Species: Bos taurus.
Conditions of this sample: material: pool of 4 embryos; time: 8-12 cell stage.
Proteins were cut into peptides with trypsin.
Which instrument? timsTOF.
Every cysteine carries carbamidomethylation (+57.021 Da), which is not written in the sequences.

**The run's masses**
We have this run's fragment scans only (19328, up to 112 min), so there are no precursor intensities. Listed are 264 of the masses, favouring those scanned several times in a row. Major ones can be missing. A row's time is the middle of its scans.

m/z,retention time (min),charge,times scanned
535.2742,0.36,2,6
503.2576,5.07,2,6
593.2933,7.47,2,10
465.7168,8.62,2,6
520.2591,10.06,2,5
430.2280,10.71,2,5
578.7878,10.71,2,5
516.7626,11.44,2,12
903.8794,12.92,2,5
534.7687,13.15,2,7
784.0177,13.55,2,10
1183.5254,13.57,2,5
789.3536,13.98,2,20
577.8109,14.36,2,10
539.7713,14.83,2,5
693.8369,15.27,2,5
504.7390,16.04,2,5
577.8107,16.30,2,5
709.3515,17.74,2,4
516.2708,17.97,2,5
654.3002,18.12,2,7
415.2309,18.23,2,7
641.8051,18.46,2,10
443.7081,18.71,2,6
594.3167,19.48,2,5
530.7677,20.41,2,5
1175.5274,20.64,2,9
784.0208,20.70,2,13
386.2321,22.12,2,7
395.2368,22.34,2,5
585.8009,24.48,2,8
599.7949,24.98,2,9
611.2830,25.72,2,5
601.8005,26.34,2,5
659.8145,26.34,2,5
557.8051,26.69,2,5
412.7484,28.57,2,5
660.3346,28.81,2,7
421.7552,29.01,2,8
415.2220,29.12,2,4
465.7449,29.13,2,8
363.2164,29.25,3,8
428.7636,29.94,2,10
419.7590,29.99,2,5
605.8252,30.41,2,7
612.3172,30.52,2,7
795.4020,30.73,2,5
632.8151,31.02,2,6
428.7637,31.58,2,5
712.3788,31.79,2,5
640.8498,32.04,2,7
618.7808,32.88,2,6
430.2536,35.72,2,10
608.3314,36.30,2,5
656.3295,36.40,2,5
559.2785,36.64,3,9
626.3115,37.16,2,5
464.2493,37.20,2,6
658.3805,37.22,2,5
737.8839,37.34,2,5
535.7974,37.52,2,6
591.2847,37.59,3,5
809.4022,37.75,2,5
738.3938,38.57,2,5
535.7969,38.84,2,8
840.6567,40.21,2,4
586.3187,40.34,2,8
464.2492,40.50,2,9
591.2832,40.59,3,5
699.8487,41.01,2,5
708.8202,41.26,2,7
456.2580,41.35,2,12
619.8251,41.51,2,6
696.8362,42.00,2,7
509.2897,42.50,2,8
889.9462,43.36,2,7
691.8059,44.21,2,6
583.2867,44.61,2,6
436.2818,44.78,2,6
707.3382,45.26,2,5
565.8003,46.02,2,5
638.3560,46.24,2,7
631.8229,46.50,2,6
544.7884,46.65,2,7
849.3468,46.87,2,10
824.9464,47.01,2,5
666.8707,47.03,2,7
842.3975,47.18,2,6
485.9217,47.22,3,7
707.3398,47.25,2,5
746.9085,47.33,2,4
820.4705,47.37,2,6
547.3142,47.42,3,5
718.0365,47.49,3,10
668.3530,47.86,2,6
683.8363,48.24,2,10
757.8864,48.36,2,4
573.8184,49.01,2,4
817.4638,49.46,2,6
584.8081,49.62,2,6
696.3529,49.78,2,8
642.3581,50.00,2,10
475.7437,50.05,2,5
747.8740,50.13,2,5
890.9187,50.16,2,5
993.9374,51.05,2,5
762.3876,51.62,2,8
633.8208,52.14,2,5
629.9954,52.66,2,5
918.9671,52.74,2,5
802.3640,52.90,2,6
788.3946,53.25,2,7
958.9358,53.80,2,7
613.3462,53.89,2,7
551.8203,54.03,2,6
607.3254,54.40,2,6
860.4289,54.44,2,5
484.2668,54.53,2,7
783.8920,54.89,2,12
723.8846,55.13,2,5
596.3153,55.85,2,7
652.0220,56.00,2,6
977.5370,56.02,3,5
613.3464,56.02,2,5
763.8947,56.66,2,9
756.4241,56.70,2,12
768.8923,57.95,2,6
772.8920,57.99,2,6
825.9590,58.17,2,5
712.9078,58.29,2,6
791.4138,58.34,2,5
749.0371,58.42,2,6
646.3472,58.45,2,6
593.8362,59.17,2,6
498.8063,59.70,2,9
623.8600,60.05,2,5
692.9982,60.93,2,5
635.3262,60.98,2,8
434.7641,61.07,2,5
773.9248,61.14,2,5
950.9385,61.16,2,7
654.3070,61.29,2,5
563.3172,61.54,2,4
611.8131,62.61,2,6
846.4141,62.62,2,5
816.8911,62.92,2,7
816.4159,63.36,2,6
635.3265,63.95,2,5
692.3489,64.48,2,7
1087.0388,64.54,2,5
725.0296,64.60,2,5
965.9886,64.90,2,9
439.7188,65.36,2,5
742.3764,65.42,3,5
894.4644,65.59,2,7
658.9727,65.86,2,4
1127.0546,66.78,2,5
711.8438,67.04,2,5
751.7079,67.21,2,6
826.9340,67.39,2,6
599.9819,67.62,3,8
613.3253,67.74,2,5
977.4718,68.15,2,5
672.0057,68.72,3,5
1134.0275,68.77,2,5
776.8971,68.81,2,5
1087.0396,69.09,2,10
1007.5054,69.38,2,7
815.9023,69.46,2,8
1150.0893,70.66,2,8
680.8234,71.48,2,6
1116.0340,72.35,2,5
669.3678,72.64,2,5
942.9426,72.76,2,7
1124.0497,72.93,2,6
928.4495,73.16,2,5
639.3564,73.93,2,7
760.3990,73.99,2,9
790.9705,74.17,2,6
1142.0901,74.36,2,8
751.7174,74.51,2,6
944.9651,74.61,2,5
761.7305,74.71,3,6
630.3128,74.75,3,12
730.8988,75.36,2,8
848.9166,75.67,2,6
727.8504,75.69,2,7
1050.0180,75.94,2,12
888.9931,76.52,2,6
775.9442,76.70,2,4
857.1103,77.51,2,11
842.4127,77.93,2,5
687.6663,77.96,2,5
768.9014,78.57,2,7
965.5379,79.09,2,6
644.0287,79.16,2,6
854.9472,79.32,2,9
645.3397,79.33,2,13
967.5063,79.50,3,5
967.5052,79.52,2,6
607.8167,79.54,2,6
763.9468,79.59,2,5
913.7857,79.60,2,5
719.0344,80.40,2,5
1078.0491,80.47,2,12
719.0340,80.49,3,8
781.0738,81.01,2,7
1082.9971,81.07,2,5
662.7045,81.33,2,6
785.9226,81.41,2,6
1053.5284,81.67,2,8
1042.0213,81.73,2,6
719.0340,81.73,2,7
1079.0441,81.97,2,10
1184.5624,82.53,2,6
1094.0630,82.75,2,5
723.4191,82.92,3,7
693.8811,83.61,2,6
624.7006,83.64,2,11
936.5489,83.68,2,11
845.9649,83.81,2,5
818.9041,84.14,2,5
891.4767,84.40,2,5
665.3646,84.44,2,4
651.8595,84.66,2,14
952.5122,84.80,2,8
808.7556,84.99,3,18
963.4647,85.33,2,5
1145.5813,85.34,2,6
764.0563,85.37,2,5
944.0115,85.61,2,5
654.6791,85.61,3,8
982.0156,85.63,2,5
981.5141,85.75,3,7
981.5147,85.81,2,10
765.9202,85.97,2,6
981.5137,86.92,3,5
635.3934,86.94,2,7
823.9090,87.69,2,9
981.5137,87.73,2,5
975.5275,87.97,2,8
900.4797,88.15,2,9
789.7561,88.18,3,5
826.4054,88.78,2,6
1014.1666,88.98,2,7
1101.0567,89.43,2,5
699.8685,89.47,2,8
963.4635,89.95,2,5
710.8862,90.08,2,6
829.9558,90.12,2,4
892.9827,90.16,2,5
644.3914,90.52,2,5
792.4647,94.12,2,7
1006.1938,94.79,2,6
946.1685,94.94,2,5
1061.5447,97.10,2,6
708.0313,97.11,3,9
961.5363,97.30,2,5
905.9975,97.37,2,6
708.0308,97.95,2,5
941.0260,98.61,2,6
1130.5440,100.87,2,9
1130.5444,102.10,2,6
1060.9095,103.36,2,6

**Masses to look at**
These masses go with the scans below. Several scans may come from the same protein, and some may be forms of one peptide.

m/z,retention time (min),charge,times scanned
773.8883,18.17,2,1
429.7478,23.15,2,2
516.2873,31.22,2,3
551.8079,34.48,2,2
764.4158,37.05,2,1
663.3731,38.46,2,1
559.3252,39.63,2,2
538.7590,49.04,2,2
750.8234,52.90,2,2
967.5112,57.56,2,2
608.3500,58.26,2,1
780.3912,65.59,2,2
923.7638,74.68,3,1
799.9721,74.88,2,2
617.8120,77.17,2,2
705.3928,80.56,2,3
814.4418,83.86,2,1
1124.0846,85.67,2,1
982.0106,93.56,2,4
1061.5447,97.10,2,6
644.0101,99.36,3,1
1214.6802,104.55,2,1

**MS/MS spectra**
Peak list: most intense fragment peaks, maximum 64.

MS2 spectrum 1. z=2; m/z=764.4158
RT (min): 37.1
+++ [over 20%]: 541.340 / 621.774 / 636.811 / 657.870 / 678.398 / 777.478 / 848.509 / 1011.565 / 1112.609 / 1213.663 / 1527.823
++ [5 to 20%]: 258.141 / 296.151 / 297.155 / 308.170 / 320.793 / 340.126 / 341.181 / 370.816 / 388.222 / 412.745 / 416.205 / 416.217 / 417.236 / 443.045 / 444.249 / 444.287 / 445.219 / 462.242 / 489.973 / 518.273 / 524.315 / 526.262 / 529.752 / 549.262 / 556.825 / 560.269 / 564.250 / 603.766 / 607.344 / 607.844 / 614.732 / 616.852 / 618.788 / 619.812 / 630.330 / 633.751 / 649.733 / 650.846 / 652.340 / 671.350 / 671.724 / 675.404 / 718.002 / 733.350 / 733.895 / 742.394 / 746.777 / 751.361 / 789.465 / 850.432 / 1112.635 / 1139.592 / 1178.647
Assignments:
y5	541.340
prec	1527.823
y8	848.509
y10	1112.609
y6	678.398
y11	1213.663
y9	1011.565
y7	777.478
b9	850.432
y4	444.287
b8	751.361
b4-H2O	297.155
y11++ iso1	607.844
y10++	556.825
b5	416.217
internal AVH	308.170
b8-H2O	733.350
y11++	607.344
y5-NH3	524.315
Peptide: GTGVTTYAVHPGIVR
Probability correct: 0.99
Could also be: none
Protein: NADP-retinol dehydrogenase (RDH12, A0AAA9TH63)

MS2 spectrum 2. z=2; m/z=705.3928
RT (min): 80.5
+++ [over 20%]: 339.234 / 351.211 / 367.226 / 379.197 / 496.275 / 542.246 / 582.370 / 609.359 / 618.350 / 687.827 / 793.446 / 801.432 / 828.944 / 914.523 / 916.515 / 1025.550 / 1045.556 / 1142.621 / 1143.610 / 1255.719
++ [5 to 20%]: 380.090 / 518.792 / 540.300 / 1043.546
Assignments:
y7	801.432
b5	496.275
b6	609.359
internal PSLED	542.246
y8	914.523
b8	793.446
y9-H2O	1025.550
y10	1142.621
y11	1255.719
y9	1043.546
Peptide: PGIVELPSLEDLK
Probability correct: 0.99
Could also be: none
Protein: NADH dehydrogenase [ubiquinone] 1 alpha subcomplex subunit 8 (NDUFA8, P42029)

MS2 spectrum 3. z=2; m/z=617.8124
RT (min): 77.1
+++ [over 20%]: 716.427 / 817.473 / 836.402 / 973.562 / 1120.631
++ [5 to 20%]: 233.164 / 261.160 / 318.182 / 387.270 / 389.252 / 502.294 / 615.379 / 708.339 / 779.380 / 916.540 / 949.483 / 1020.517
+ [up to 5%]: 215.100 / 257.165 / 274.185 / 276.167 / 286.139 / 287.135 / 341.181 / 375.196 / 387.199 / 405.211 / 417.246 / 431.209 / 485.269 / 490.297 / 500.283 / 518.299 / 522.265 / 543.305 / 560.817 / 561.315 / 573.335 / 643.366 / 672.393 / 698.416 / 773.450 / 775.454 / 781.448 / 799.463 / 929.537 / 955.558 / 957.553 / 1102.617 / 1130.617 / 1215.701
Assignments:
y7	836.402
y8	949.483
y9	1020.517
y5	708.339
y6	779.380
y4	522.265
b3	286.139
b2	215.100
y3	375.196
Peptide: DVALGAWFEAR
Probability correct: 0.90
Could also be: none
Protein: E3 ubiquitin-protein ligase UHRF (UHRF2, F1MFX7)
Likely interfering peptide: IFGVTTLDIVR/2 at m/z 617.36, with b2 261.160, y2 274.185, b3 318.182, y3 387.270, b4 417.246, y4 502.294, y5 615.379, y6 716.427, y7 817.473, y8 916.540, y9 973.562, y10 1120.631

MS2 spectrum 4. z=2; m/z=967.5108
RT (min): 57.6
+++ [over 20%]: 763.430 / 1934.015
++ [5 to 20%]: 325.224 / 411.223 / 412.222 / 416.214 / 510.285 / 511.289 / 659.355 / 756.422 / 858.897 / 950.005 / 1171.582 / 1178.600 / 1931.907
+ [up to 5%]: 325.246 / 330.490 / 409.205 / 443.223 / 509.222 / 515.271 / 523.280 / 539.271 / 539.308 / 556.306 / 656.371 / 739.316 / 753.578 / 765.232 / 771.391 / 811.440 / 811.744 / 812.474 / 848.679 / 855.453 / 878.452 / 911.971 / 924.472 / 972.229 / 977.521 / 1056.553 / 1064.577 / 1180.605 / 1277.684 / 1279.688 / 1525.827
Assignments:
prec	1934.015
y7	763.430
y11	1178.600
y4	510.285
y3	411.223
b12	1171.582
b8	756.422
y9	977.521
b6	556.306
b6-NH3	539.271
y8	878.452
b11	1056.553
y12	1277.684
y10	1064.577
Peptide: LQGTGVTVNSVDPGVVYTK
Probability correct: 0.99
Could also be: none
Protein: Uncharacterized LOC507942 (MGC152281, A0A3Q1LUA6)

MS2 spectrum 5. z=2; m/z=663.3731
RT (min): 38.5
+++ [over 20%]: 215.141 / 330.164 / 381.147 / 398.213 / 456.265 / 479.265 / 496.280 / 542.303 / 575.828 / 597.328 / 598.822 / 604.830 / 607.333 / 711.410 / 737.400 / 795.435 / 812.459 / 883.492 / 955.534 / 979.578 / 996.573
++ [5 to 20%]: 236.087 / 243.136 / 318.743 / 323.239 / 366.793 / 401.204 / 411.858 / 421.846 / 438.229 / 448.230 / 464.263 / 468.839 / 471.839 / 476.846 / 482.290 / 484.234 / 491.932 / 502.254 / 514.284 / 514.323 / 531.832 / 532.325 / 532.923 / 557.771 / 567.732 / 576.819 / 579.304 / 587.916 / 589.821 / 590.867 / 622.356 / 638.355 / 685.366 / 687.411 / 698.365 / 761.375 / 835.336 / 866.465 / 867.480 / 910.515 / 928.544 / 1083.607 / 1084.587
Assignments:
y8	883.492
y7	812.459
y6	711.410
y10++	542.303
y7-NH3	795.435
a2	215.141
y3	398.213
b3	330.164
y9	996.573
b6-H2O	597.328
b5-H2O	496.280
y10	1083.607
b5	514.284
internal ESIA	401.204
y8-NH3	866.465
b2	243.136
b9-H2O	910.515
b7-H2O	698.365
Peptide: LESIATTLVNHK
Probability correct: 0.99
Could also be: none
Protein: Rabankyrin-5 (ANKFY1, A0A3Q1MD15)

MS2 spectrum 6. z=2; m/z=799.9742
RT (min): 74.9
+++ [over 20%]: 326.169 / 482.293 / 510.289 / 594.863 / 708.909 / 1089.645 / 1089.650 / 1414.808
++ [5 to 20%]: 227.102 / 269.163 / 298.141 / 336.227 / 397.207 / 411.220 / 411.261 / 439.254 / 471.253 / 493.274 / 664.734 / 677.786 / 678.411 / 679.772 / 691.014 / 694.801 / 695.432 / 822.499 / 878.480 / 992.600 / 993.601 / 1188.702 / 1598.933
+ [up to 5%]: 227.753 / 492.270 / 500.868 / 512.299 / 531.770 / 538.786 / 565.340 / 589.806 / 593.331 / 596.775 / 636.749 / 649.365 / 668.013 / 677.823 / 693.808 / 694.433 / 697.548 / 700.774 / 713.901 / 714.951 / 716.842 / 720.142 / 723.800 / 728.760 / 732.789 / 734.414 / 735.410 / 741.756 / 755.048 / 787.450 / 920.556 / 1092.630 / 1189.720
Assignments:
y10	1089.650
y11++	594.863
y13	1414.808
internal PEV	326.169
a5	482.293
b5	510.289
prec	1598.933
y7	822.499
b4	411.220
internal APE	298.141
y11	1188.702
internal APEV	397.207
y9	992.600
y6	694.433
y14-H2O++	734.414
Peptide: LAPEVPGLQGVLHLR
Probability correct: 0.90
Could also be: none
Protein: Microtubule-associated protein 1S (MAP1S, A6QQ70)

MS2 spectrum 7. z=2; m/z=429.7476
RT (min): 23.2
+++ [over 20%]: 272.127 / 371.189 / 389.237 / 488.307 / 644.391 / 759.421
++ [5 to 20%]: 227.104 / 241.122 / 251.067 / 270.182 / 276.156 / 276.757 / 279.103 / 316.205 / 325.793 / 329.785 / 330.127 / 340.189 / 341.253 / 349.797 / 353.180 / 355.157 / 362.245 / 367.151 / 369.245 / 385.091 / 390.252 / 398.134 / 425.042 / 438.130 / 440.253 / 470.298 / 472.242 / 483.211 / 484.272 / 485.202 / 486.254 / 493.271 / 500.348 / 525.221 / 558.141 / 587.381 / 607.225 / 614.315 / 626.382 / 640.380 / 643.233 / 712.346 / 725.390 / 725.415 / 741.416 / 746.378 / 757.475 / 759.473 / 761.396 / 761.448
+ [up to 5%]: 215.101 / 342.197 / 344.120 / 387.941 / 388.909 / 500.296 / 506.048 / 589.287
Assignments:
b3	272.127
y7	759.421
y6	644.391
y4	488.307
b4	371.189
y3	389.237
y5	587.381
y7-H2O	741.416
y4-H2O	470.298
y6-H2O	626.382
b4-H2O	353.180
y2	276.156
internal GVVL	369.245
b2	215.101
Peptide: VDGVVLEK
Probability correct: 0.99
Could also be: none
Protein: Prostaglandin F2 receptor negative regulator (PTGFRN, F1MT41)

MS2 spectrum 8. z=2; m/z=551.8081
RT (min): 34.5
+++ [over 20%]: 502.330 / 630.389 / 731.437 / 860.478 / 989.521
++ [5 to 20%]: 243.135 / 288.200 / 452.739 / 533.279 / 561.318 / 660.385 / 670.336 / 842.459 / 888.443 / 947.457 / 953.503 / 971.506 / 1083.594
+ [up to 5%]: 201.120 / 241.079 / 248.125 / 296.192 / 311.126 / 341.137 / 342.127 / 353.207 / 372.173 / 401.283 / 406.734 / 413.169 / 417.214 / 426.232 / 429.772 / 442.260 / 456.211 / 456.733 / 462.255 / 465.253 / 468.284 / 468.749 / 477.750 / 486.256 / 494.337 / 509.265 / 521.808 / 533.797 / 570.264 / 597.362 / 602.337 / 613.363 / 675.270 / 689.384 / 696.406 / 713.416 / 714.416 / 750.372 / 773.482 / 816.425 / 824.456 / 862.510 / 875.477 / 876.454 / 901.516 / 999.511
Assignments:
y7	860.478
y6	731.437
y8	989.521
y5	630.389
y4	502.330
y7-H2O	842.459
b2	243.135
y2	288.200
y8-H2O	971.506
y5-NH3	613.363
y3	401.283
y8-H2O++	486.256
y6-NH3	714.416
y6-H2O	713.416
b3	372.173
Peptide: LEETQTLLR
Probability correct: 0.99
Could also be: none
Protein: Dynactin subunit 1 (DCTN1, A0A3Q1LJA4)

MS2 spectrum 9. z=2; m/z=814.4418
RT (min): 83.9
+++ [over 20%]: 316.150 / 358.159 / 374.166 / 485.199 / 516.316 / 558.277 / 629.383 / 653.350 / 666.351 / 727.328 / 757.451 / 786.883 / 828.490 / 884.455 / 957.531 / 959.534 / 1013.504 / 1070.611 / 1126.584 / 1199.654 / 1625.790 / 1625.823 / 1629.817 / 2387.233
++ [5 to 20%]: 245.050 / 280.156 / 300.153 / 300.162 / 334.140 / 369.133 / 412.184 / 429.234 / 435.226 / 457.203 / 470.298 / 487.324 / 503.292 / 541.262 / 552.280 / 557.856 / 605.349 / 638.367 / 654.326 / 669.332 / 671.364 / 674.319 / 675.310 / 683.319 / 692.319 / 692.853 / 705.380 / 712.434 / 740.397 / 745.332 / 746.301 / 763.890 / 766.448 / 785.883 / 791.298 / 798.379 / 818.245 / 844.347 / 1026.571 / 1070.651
Assignments:
y9	1070.611
y7	828.490
y8	957.531
y6	757.451
b5	558.277
b3	316.150
internal DLE	358.159
b6-H2O	653.350
y10	1199.654
y4	516.316
b6	671.364
b4	429.234
y12-H2O++	705.380
Peptide: TVDLELEAQIDILR
Probability correct: 0.99
Could also be: none
Protein: ADP ribosylation factor interacting protein 1 (ARFIP1, F1MAV2)

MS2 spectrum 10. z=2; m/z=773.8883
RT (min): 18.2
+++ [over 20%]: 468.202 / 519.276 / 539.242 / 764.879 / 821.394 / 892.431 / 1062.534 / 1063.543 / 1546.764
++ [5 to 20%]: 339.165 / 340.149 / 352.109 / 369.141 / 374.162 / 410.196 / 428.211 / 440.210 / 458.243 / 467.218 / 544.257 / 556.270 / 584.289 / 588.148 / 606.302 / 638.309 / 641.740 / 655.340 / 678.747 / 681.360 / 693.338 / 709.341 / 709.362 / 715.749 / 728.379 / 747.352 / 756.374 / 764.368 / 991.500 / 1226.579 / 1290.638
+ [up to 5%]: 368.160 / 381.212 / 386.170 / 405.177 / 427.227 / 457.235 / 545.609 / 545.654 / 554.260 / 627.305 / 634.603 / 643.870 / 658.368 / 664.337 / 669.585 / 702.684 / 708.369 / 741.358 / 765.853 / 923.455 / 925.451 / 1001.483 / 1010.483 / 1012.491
Assignments:
y10	892.431
y9	821.394
b5-NH3	539.242
prec-H2O++	764.879
y12 iso1	1063.543
y12	1062.534
b4-NH3	468.202
y5	519.276
prec	1546.764
y11	991.500
b4-H2O	467.218
b6	655.340
y7	693.338
b3-NH3	369.141
b5	556.270
y6	606.302
y8	764.368
b13	1226.579
b7-NH3	709.362
y14	1290.638
y8-NH3	747.352
b6-NH3	638.309
internal QEVA	428.211
b7-H2O	708.369
b3	386.170
b3-H2O	368.160
b10-H2O	923.455
b11-H2O	1010.483
Peptide: QQEVAVAGASSPTSSK
Probability correct: 0.99
Could also be: none
Protein: Golgi resident protein GCP60 (ACBD3, F1MRE5)

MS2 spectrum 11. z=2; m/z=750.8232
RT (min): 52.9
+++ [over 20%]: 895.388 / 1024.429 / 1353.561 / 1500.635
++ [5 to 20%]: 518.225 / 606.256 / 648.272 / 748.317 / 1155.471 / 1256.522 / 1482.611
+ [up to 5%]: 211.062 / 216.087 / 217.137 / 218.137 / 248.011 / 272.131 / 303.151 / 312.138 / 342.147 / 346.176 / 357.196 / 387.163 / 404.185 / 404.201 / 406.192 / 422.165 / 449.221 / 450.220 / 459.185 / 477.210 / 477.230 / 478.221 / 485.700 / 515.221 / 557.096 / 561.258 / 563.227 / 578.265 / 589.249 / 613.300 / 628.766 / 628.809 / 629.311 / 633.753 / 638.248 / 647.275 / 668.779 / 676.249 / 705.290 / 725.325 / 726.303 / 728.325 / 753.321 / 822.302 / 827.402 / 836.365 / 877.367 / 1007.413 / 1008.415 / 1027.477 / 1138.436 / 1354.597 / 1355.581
Assignments:
prec	1500.635
y11	1353.561
y7	895.388
y8	1024.429
y6	748.317
y10	1256.522
y9	1155.471
b5	606.256
y4	518.225
y11-NH3++	668.779
b6	753.321
internal PTME	459.185
y5	647.275
b3	346.176
y7-H2O	877.367
a5	578.265
a4	449.221
y10++	628.766
y3	404.185
y3-NH3	387.163
a6	725.325
y8-NH3	1007.413
y2-H2O	272.131
b7-H2O	836.365
b4	477.210
a2	217.137
y9-NH3	1138.436
Peptide: FPTMEFTENNDR
Probability correct: 0.99
Could also be: none
Protein: Clusterin (CLU, P17697)

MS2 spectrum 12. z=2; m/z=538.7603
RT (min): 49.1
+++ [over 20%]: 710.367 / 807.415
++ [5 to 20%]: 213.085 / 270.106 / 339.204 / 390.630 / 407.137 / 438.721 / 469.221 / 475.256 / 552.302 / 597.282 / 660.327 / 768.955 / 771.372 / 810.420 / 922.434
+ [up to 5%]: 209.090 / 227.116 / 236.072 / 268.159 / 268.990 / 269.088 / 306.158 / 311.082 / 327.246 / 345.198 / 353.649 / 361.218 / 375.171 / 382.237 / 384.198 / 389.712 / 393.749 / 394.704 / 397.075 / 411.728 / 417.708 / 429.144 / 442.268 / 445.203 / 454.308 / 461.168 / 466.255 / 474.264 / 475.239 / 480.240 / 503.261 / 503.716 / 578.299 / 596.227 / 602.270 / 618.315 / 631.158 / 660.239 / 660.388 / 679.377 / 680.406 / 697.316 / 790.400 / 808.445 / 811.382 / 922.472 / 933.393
Assignments:
y6	807.415
y5	710.367
y4	597.282
y7	922.434
internal PLQ	339.204
y3	469.221
b3	270.106
b7	771.372
internal PD	213.085
b5	480.240
y2	306.158
y6-NH3	790.400
Peptide: GPDPLQYMR
Probability correct: 0.99
Could also be: none
Protein: Collagen alpha-1(II) chain (COL2A1, P02459)

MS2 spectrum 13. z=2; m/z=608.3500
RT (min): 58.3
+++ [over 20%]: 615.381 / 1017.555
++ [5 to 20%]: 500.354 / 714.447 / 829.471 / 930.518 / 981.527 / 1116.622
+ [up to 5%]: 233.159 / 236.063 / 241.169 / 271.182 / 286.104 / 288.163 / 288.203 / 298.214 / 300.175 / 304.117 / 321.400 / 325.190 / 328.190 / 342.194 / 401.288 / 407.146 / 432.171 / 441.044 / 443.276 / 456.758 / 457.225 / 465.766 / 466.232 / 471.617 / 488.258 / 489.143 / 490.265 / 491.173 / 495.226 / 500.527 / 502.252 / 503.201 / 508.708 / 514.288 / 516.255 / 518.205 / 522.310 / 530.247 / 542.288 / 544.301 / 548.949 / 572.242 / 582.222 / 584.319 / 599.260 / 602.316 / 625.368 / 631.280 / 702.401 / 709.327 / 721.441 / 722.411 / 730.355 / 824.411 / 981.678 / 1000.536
Assignments:
y9	1017.555
y5	615.381
y8	930.518
y7	829.471
y6	714.447
y4	500.354
y10	1116.622
b5	502.252
y9-NH3	1000.536
y3	401.288
y8-H2O++	456.758
y2	288.203
y2-NH3	271.182
y8++	465.766
Peptide: VVSTDVDVILR
Probability correct: 0.99
Could also be: none
Protein: Palmitoyl-protein thioesterase ABHD10, mitochondrial (ABHD10, Q5E9H9)

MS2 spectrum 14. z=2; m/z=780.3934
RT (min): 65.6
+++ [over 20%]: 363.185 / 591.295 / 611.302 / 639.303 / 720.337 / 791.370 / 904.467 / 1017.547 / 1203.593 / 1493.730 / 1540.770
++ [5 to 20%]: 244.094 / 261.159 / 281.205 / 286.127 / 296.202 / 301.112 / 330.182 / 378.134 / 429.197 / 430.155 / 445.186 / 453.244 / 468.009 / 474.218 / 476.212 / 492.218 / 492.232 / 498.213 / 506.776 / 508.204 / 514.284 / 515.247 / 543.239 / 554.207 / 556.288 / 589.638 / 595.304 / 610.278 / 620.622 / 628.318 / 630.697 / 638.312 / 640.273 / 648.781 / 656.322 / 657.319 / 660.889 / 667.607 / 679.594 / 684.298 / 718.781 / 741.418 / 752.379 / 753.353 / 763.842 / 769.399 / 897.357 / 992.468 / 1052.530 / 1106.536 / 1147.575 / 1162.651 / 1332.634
Assignments:
y7	791.370
y11	1203.593
y6	720.337
y8	904.467
b6-NH3	639.303
y5	591.295
y9	1017.547
y3	363.185
b5	543.239
b6	656.322
internal NEGE	430.155
b7-NH3	752.379
internal EGEL	429.197
y12	1332.634
internal NEG	301.112
b6-H2O	638.312
y4-H2O	474.218
y4	492.232
b7	769.399
Peptide: INEGELIAEVETDK
Probability correct: 0.99
Could also be: none
Protein: Dihydrolipoyllysine-residue acetyltransferase component of pyruvate dehydrogenase complex (DLAT, P11180)

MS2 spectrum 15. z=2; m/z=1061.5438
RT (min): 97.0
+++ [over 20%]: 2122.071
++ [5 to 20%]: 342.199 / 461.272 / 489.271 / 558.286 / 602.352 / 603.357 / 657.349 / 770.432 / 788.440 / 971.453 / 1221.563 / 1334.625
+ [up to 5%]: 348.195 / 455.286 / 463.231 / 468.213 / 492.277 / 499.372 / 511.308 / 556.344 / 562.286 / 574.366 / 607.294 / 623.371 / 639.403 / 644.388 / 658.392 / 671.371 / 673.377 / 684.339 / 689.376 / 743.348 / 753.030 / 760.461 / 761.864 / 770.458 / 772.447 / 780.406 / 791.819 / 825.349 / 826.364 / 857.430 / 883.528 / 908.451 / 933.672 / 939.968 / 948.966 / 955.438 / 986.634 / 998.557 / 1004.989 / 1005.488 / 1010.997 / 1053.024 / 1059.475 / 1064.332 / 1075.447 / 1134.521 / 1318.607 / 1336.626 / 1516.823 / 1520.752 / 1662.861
Assignments:
prec	2122.071
y8	971.453
b3	342.199
a4	461.272
y11	1334.625
b4	489.271
b5	602.352
b7-H2O	770.432
y10	1221.563
b7	788.440
b6-H2O	671.371
y9	1134.521
y6	743.348
prec-NH3++	1053.024
b6	689.376
a7	760.461
b8-H2O	883.528
y17++	1004.989
y13	1520.752
b13	1516.823
Peptide: LLDFISVLSYDLHGSWEK
Probability correct: 0.99
Could also be: none
Protein: Oviduct-specific glycoprotein (OVGP1, Q28042)

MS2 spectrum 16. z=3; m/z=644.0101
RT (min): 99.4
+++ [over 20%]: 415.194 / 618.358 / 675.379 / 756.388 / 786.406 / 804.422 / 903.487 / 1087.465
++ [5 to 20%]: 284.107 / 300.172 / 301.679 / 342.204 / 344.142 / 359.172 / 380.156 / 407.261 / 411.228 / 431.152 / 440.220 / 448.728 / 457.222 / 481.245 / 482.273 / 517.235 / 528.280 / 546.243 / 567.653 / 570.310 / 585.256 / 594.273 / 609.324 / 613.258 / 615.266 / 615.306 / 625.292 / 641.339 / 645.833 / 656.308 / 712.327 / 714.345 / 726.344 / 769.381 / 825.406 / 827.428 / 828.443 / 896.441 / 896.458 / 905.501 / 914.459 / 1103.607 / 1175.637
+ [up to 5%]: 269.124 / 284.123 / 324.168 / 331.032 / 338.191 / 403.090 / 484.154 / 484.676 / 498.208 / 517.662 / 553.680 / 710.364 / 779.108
Assignments:
y7	804.422
y6	675.379
y8	903.487
y5	618.358
y7-H2O	786.406
b6	756.388
b3	415.194
b8	914.459
b2	300.172
b8-H2O	896.458
internal DEV	344.142
b7	827.428
y10	1103.607
b5-H2O	625.292
y3	407.261
internal WDE	431.152
internal PNF	359.172
y6++	338.191
internal EGP	284.123
internal GPN	269.124
Peptide: LWDEVLASLVEGPNFLK
Probability correct: 0.99
Could also be: none
Protein: E3 ubiquitin-protein ligase UHRF (UHRF2, F1MFX7)

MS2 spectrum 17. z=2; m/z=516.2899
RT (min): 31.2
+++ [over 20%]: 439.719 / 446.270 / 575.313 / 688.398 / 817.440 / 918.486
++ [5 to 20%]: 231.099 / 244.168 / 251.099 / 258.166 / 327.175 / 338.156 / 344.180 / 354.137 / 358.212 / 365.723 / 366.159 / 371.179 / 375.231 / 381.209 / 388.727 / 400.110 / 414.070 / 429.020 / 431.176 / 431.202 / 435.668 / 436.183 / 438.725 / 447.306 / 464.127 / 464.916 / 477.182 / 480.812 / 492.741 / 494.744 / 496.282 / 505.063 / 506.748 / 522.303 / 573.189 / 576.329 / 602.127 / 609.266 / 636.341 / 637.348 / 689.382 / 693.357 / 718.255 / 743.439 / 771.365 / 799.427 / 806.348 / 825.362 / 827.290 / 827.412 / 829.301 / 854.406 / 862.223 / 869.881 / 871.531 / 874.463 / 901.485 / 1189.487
Assignments:
y7	817.440
y6	688.398
y8	918.486
y5	575.313
y4	446.270
y3	375.231
y7-H2O	799.427
b3	344.180
Peptide: LTELEATVR
Probability correct: 0.99
Could also be: none
Protein: Dynactin subunit 2 (DCTN2, Q3ZCF0)

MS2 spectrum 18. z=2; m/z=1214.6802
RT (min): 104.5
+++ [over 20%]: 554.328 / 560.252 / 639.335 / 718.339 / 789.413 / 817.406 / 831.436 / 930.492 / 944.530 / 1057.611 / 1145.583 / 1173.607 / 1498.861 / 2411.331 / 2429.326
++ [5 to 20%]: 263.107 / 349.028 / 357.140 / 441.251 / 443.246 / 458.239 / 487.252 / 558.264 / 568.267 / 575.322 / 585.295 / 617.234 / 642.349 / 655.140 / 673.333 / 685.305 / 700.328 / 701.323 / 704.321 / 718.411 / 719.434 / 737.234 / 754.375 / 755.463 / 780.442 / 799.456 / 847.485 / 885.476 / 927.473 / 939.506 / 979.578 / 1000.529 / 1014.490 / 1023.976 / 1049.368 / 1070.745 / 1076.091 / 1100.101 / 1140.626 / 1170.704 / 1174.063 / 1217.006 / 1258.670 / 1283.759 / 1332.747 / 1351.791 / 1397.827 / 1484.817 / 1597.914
Assignments:
b6	718.339
y6	831.436
y8	1057.611
b7	817.406
y4	554.328
y7	944.530
y12	1498.861
b10	1145.583
a7	789.413
b8	930.492
b6-NH3	701.323
b5-H2O	585.295
b6-H2O	700.328
y9	1170.704
y3	441.251
y14-NH3++	847.485
y18-NH3++	1076.091
y10	1283.759
y11	1397.827
b13	1484.817
b14	1597.914
b11	1258.670
Peptide: LFNDLDVLTNLILLNYIFFK
Probability correct: 0.99
Could also be: none
Protein: Endopin 2 (SERPINA3-7, Q3SZQ8)

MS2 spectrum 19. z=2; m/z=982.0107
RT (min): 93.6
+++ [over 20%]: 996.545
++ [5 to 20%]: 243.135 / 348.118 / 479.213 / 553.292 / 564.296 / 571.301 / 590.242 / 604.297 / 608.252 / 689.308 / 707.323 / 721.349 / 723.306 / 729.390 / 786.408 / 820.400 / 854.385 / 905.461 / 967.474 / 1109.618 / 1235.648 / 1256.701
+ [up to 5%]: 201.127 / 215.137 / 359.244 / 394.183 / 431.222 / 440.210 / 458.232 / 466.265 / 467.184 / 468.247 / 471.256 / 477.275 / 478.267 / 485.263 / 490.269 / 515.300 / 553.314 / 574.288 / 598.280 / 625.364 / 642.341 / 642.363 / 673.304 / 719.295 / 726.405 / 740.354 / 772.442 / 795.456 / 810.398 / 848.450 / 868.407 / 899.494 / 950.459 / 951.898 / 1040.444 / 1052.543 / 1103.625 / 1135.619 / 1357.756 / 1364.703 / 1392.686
Assignments:
y9	996.545
b5	608.252
b8	967.474
y10	1109.618
b6	707.323
b7	854.385
y7	786.408
b3-H2O	348.118
y11	1256.701
internal IE	243.135
y6	729.390
b4	479.213
b5-H2O	590.242
b6-H2O	689.308
y5	642.363
y9-NH3++	490.269
internal QPEL	468.247
y8	899.494
internal IE-CO	215.137
Peptide: DSYIEVFLPLGSQPELR
Probability correct: 0.99
Could also be: none
Protein: Acyl-coenzyme A thioesterase 9, mitochondrial (ACOT9, Q3SWX2)

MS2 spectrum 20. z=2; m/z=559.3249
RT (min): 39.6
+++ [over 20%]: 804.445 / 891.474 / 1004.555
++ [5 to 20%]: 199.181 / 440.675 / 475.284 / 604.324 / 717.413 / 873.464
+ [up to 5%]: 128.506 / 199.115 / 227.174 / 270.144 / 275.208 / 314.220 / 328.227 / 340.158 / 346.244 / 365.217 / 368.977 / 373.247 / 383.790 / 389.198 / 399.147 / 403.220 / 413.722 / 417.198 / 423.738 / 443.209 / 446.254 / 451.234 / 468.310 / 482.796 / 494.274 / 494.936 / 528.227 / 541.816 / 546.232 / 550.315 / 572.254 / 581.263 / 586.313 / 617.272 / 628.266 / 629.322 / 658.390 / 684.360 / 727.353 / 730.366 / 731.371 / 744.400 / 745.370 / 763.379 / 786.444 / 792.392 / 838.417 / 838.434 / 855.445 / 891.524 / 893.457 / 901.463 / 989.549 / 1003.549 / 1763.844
Assignments:
y8	891.474
y9	1004.555
y7	804.445
y5	604.324
y6	717.413
y4	475.284
y8-H2O	873.464
a2	199.181
y2	275.208
prec-H2O++	550.315
b2	227.174
y9-NH3++	494.274
y5-H2O	586.313
internal LEEA	443.209
internal SSLE	417.198
y3	346.244
y7-H2O	786.444
Peptide: LLSSLEEAKK
Probability correct: 0.99
Could also be: none
Protein: Clusterin (CLU, P17697)

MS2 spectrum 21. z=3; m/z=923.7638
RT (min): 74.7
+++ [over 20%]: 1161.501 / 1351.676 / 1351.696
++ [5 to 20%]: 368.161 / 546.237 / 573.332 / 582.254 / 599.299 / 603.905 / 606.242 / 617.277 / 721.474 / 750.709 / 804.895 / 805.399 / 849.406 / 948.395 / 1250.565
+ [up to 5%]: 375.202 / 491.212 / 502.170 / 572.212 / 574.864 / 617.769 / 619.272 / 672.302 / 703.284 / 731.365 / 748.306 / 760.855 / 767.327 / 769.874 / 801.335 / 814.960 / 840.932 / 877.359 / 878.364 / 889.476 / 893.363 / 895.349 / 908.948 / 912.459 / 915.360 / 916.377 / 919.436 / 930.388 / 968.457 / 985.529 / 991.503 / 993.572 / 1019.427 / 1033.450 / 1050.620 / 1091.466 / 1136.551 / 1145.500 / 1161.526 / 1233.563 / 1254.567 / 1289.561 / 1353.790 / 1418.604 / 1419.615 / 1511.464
Assignments:
y13	1351.676
b11	1161.501
y11++	599.299
b8	948.395
y16++ iso1	805.399
y5	573.332
y16++	804.895
y15-NH3++	760.855
b8-H2O	930.388
b13	1289.561
b7 iso1	878.364
b9	1019.427
b14 iso1	1419.615
b7	877.359
b14	1418.604
b6	748.306
b4	491.212
y9	985.529
b5	619.272
Peptide: FVDEQEEAAAAAGEPGPDPSEVDGLLR
Probability correct: 0.90
Could also be: none
Protein: Actin-related protein 2/3 complex subunit 5-like protein (ARPC5L, Q5E963)

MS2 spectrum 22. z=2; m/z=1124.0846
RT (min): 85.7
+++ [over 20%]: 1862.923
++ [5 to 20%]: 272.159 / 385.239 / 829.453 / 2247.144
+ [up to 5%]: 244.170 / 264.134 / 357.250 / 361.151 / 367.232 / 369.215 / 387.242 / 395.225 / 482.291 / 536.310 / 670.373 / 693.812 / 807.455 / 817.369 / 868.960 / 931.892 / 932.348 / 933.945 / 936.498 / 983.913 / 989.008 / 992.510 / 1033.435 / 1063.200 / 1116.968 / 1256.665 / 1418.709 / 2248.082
Assignments:
b17	1862.923
prec	2247.144
b3	272.159
y7	829.453
b4	385.239
b9	936.498
b8	807.455
b5	482.291
y8	992.510
a4	357.250
b13	1418.709
b4-H2O	367.232
Peptide: SALIPPVEETAFYPSPYPIR
Probability correct: 0.90
Could also be: none
Protein: Presenilin-associated rhomboid-like protein, mitochondrial (PARL, Q2KHV4)

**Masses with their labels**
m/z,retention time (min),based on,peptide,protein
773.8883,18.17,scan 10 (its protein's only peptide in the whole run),QQEVAVAGASSPTSSK,ACBD3 (rests on one peptide)
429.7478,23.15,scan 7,VDGVVLEK,PTGFRN
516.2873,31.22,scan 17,LTELEATVR,DCTN2
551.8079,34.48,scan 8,LEETQTLLR,DCTN1
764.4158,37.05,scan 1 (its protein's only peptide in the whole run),GTGVTTYAVHPGIVR,RDH12 (rests on one peptide)
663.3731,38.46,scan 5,LESIATTLVNHK,ANKFY1
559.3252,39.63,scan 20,LLSSLEEAKK,CLU
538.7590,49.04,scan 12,GPDPLQYMR,COL2A1
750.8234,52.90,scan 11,FPTMEFTENNDR,CLU
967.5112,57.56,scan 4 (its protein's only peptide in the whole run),LQGTGVTVNSVDPGVVYTK,Uncharacterized LOC507942 (A0A3Q1LUA6) (rests on one peptide)
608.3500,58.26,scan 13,VVSTDVDVILR,ABHD10
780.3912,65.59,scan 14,INEGELIAEVETDK,DLAT
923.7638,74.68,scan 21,FVDEQEEAAAAAGEPGPDPSEVDGLLR,ARPC5L
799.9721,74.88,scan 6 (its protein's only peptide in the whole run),LAPEVPGLQGVLHLR,MAP1S (rests on one peptide)
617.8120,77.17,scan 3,DVALGAWFEAR,UHRF2
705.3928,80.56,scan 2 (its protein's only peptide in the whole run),PGIVELPSLEDLK,NDUFA8 (rests on one peptide)
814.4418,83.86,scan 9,TVDLELEAQIDILR,ARFIP1
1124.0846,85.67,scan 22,SALIPPVEETAFYPSPYPIR,PARL
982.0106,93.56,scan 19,DSYIEVFLPLGSQPELR,ACOT9
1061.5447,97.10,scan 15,LLDFISVLSYDLHGSWEK,OVGP1
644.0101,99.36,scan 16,LWDEVLASLVEGPNFLK,UHRF2
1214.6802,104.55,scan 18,LFNDLDVLTNLILLNYIFFK,SERPINA3-7

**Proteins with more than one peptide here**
- Scans 3 and 16: 2 peptides of E3 ubiquitin-protein ligase UHRF (UHRF2, F1MFX7). These scans cover residues 138-148 and 709-725 of its 802 residues.
- Scans 11 and 20: 2 peptides of Clusterin (CLU, P17697). These scans cover residues 64-73 and 263-274 of its 439 residues.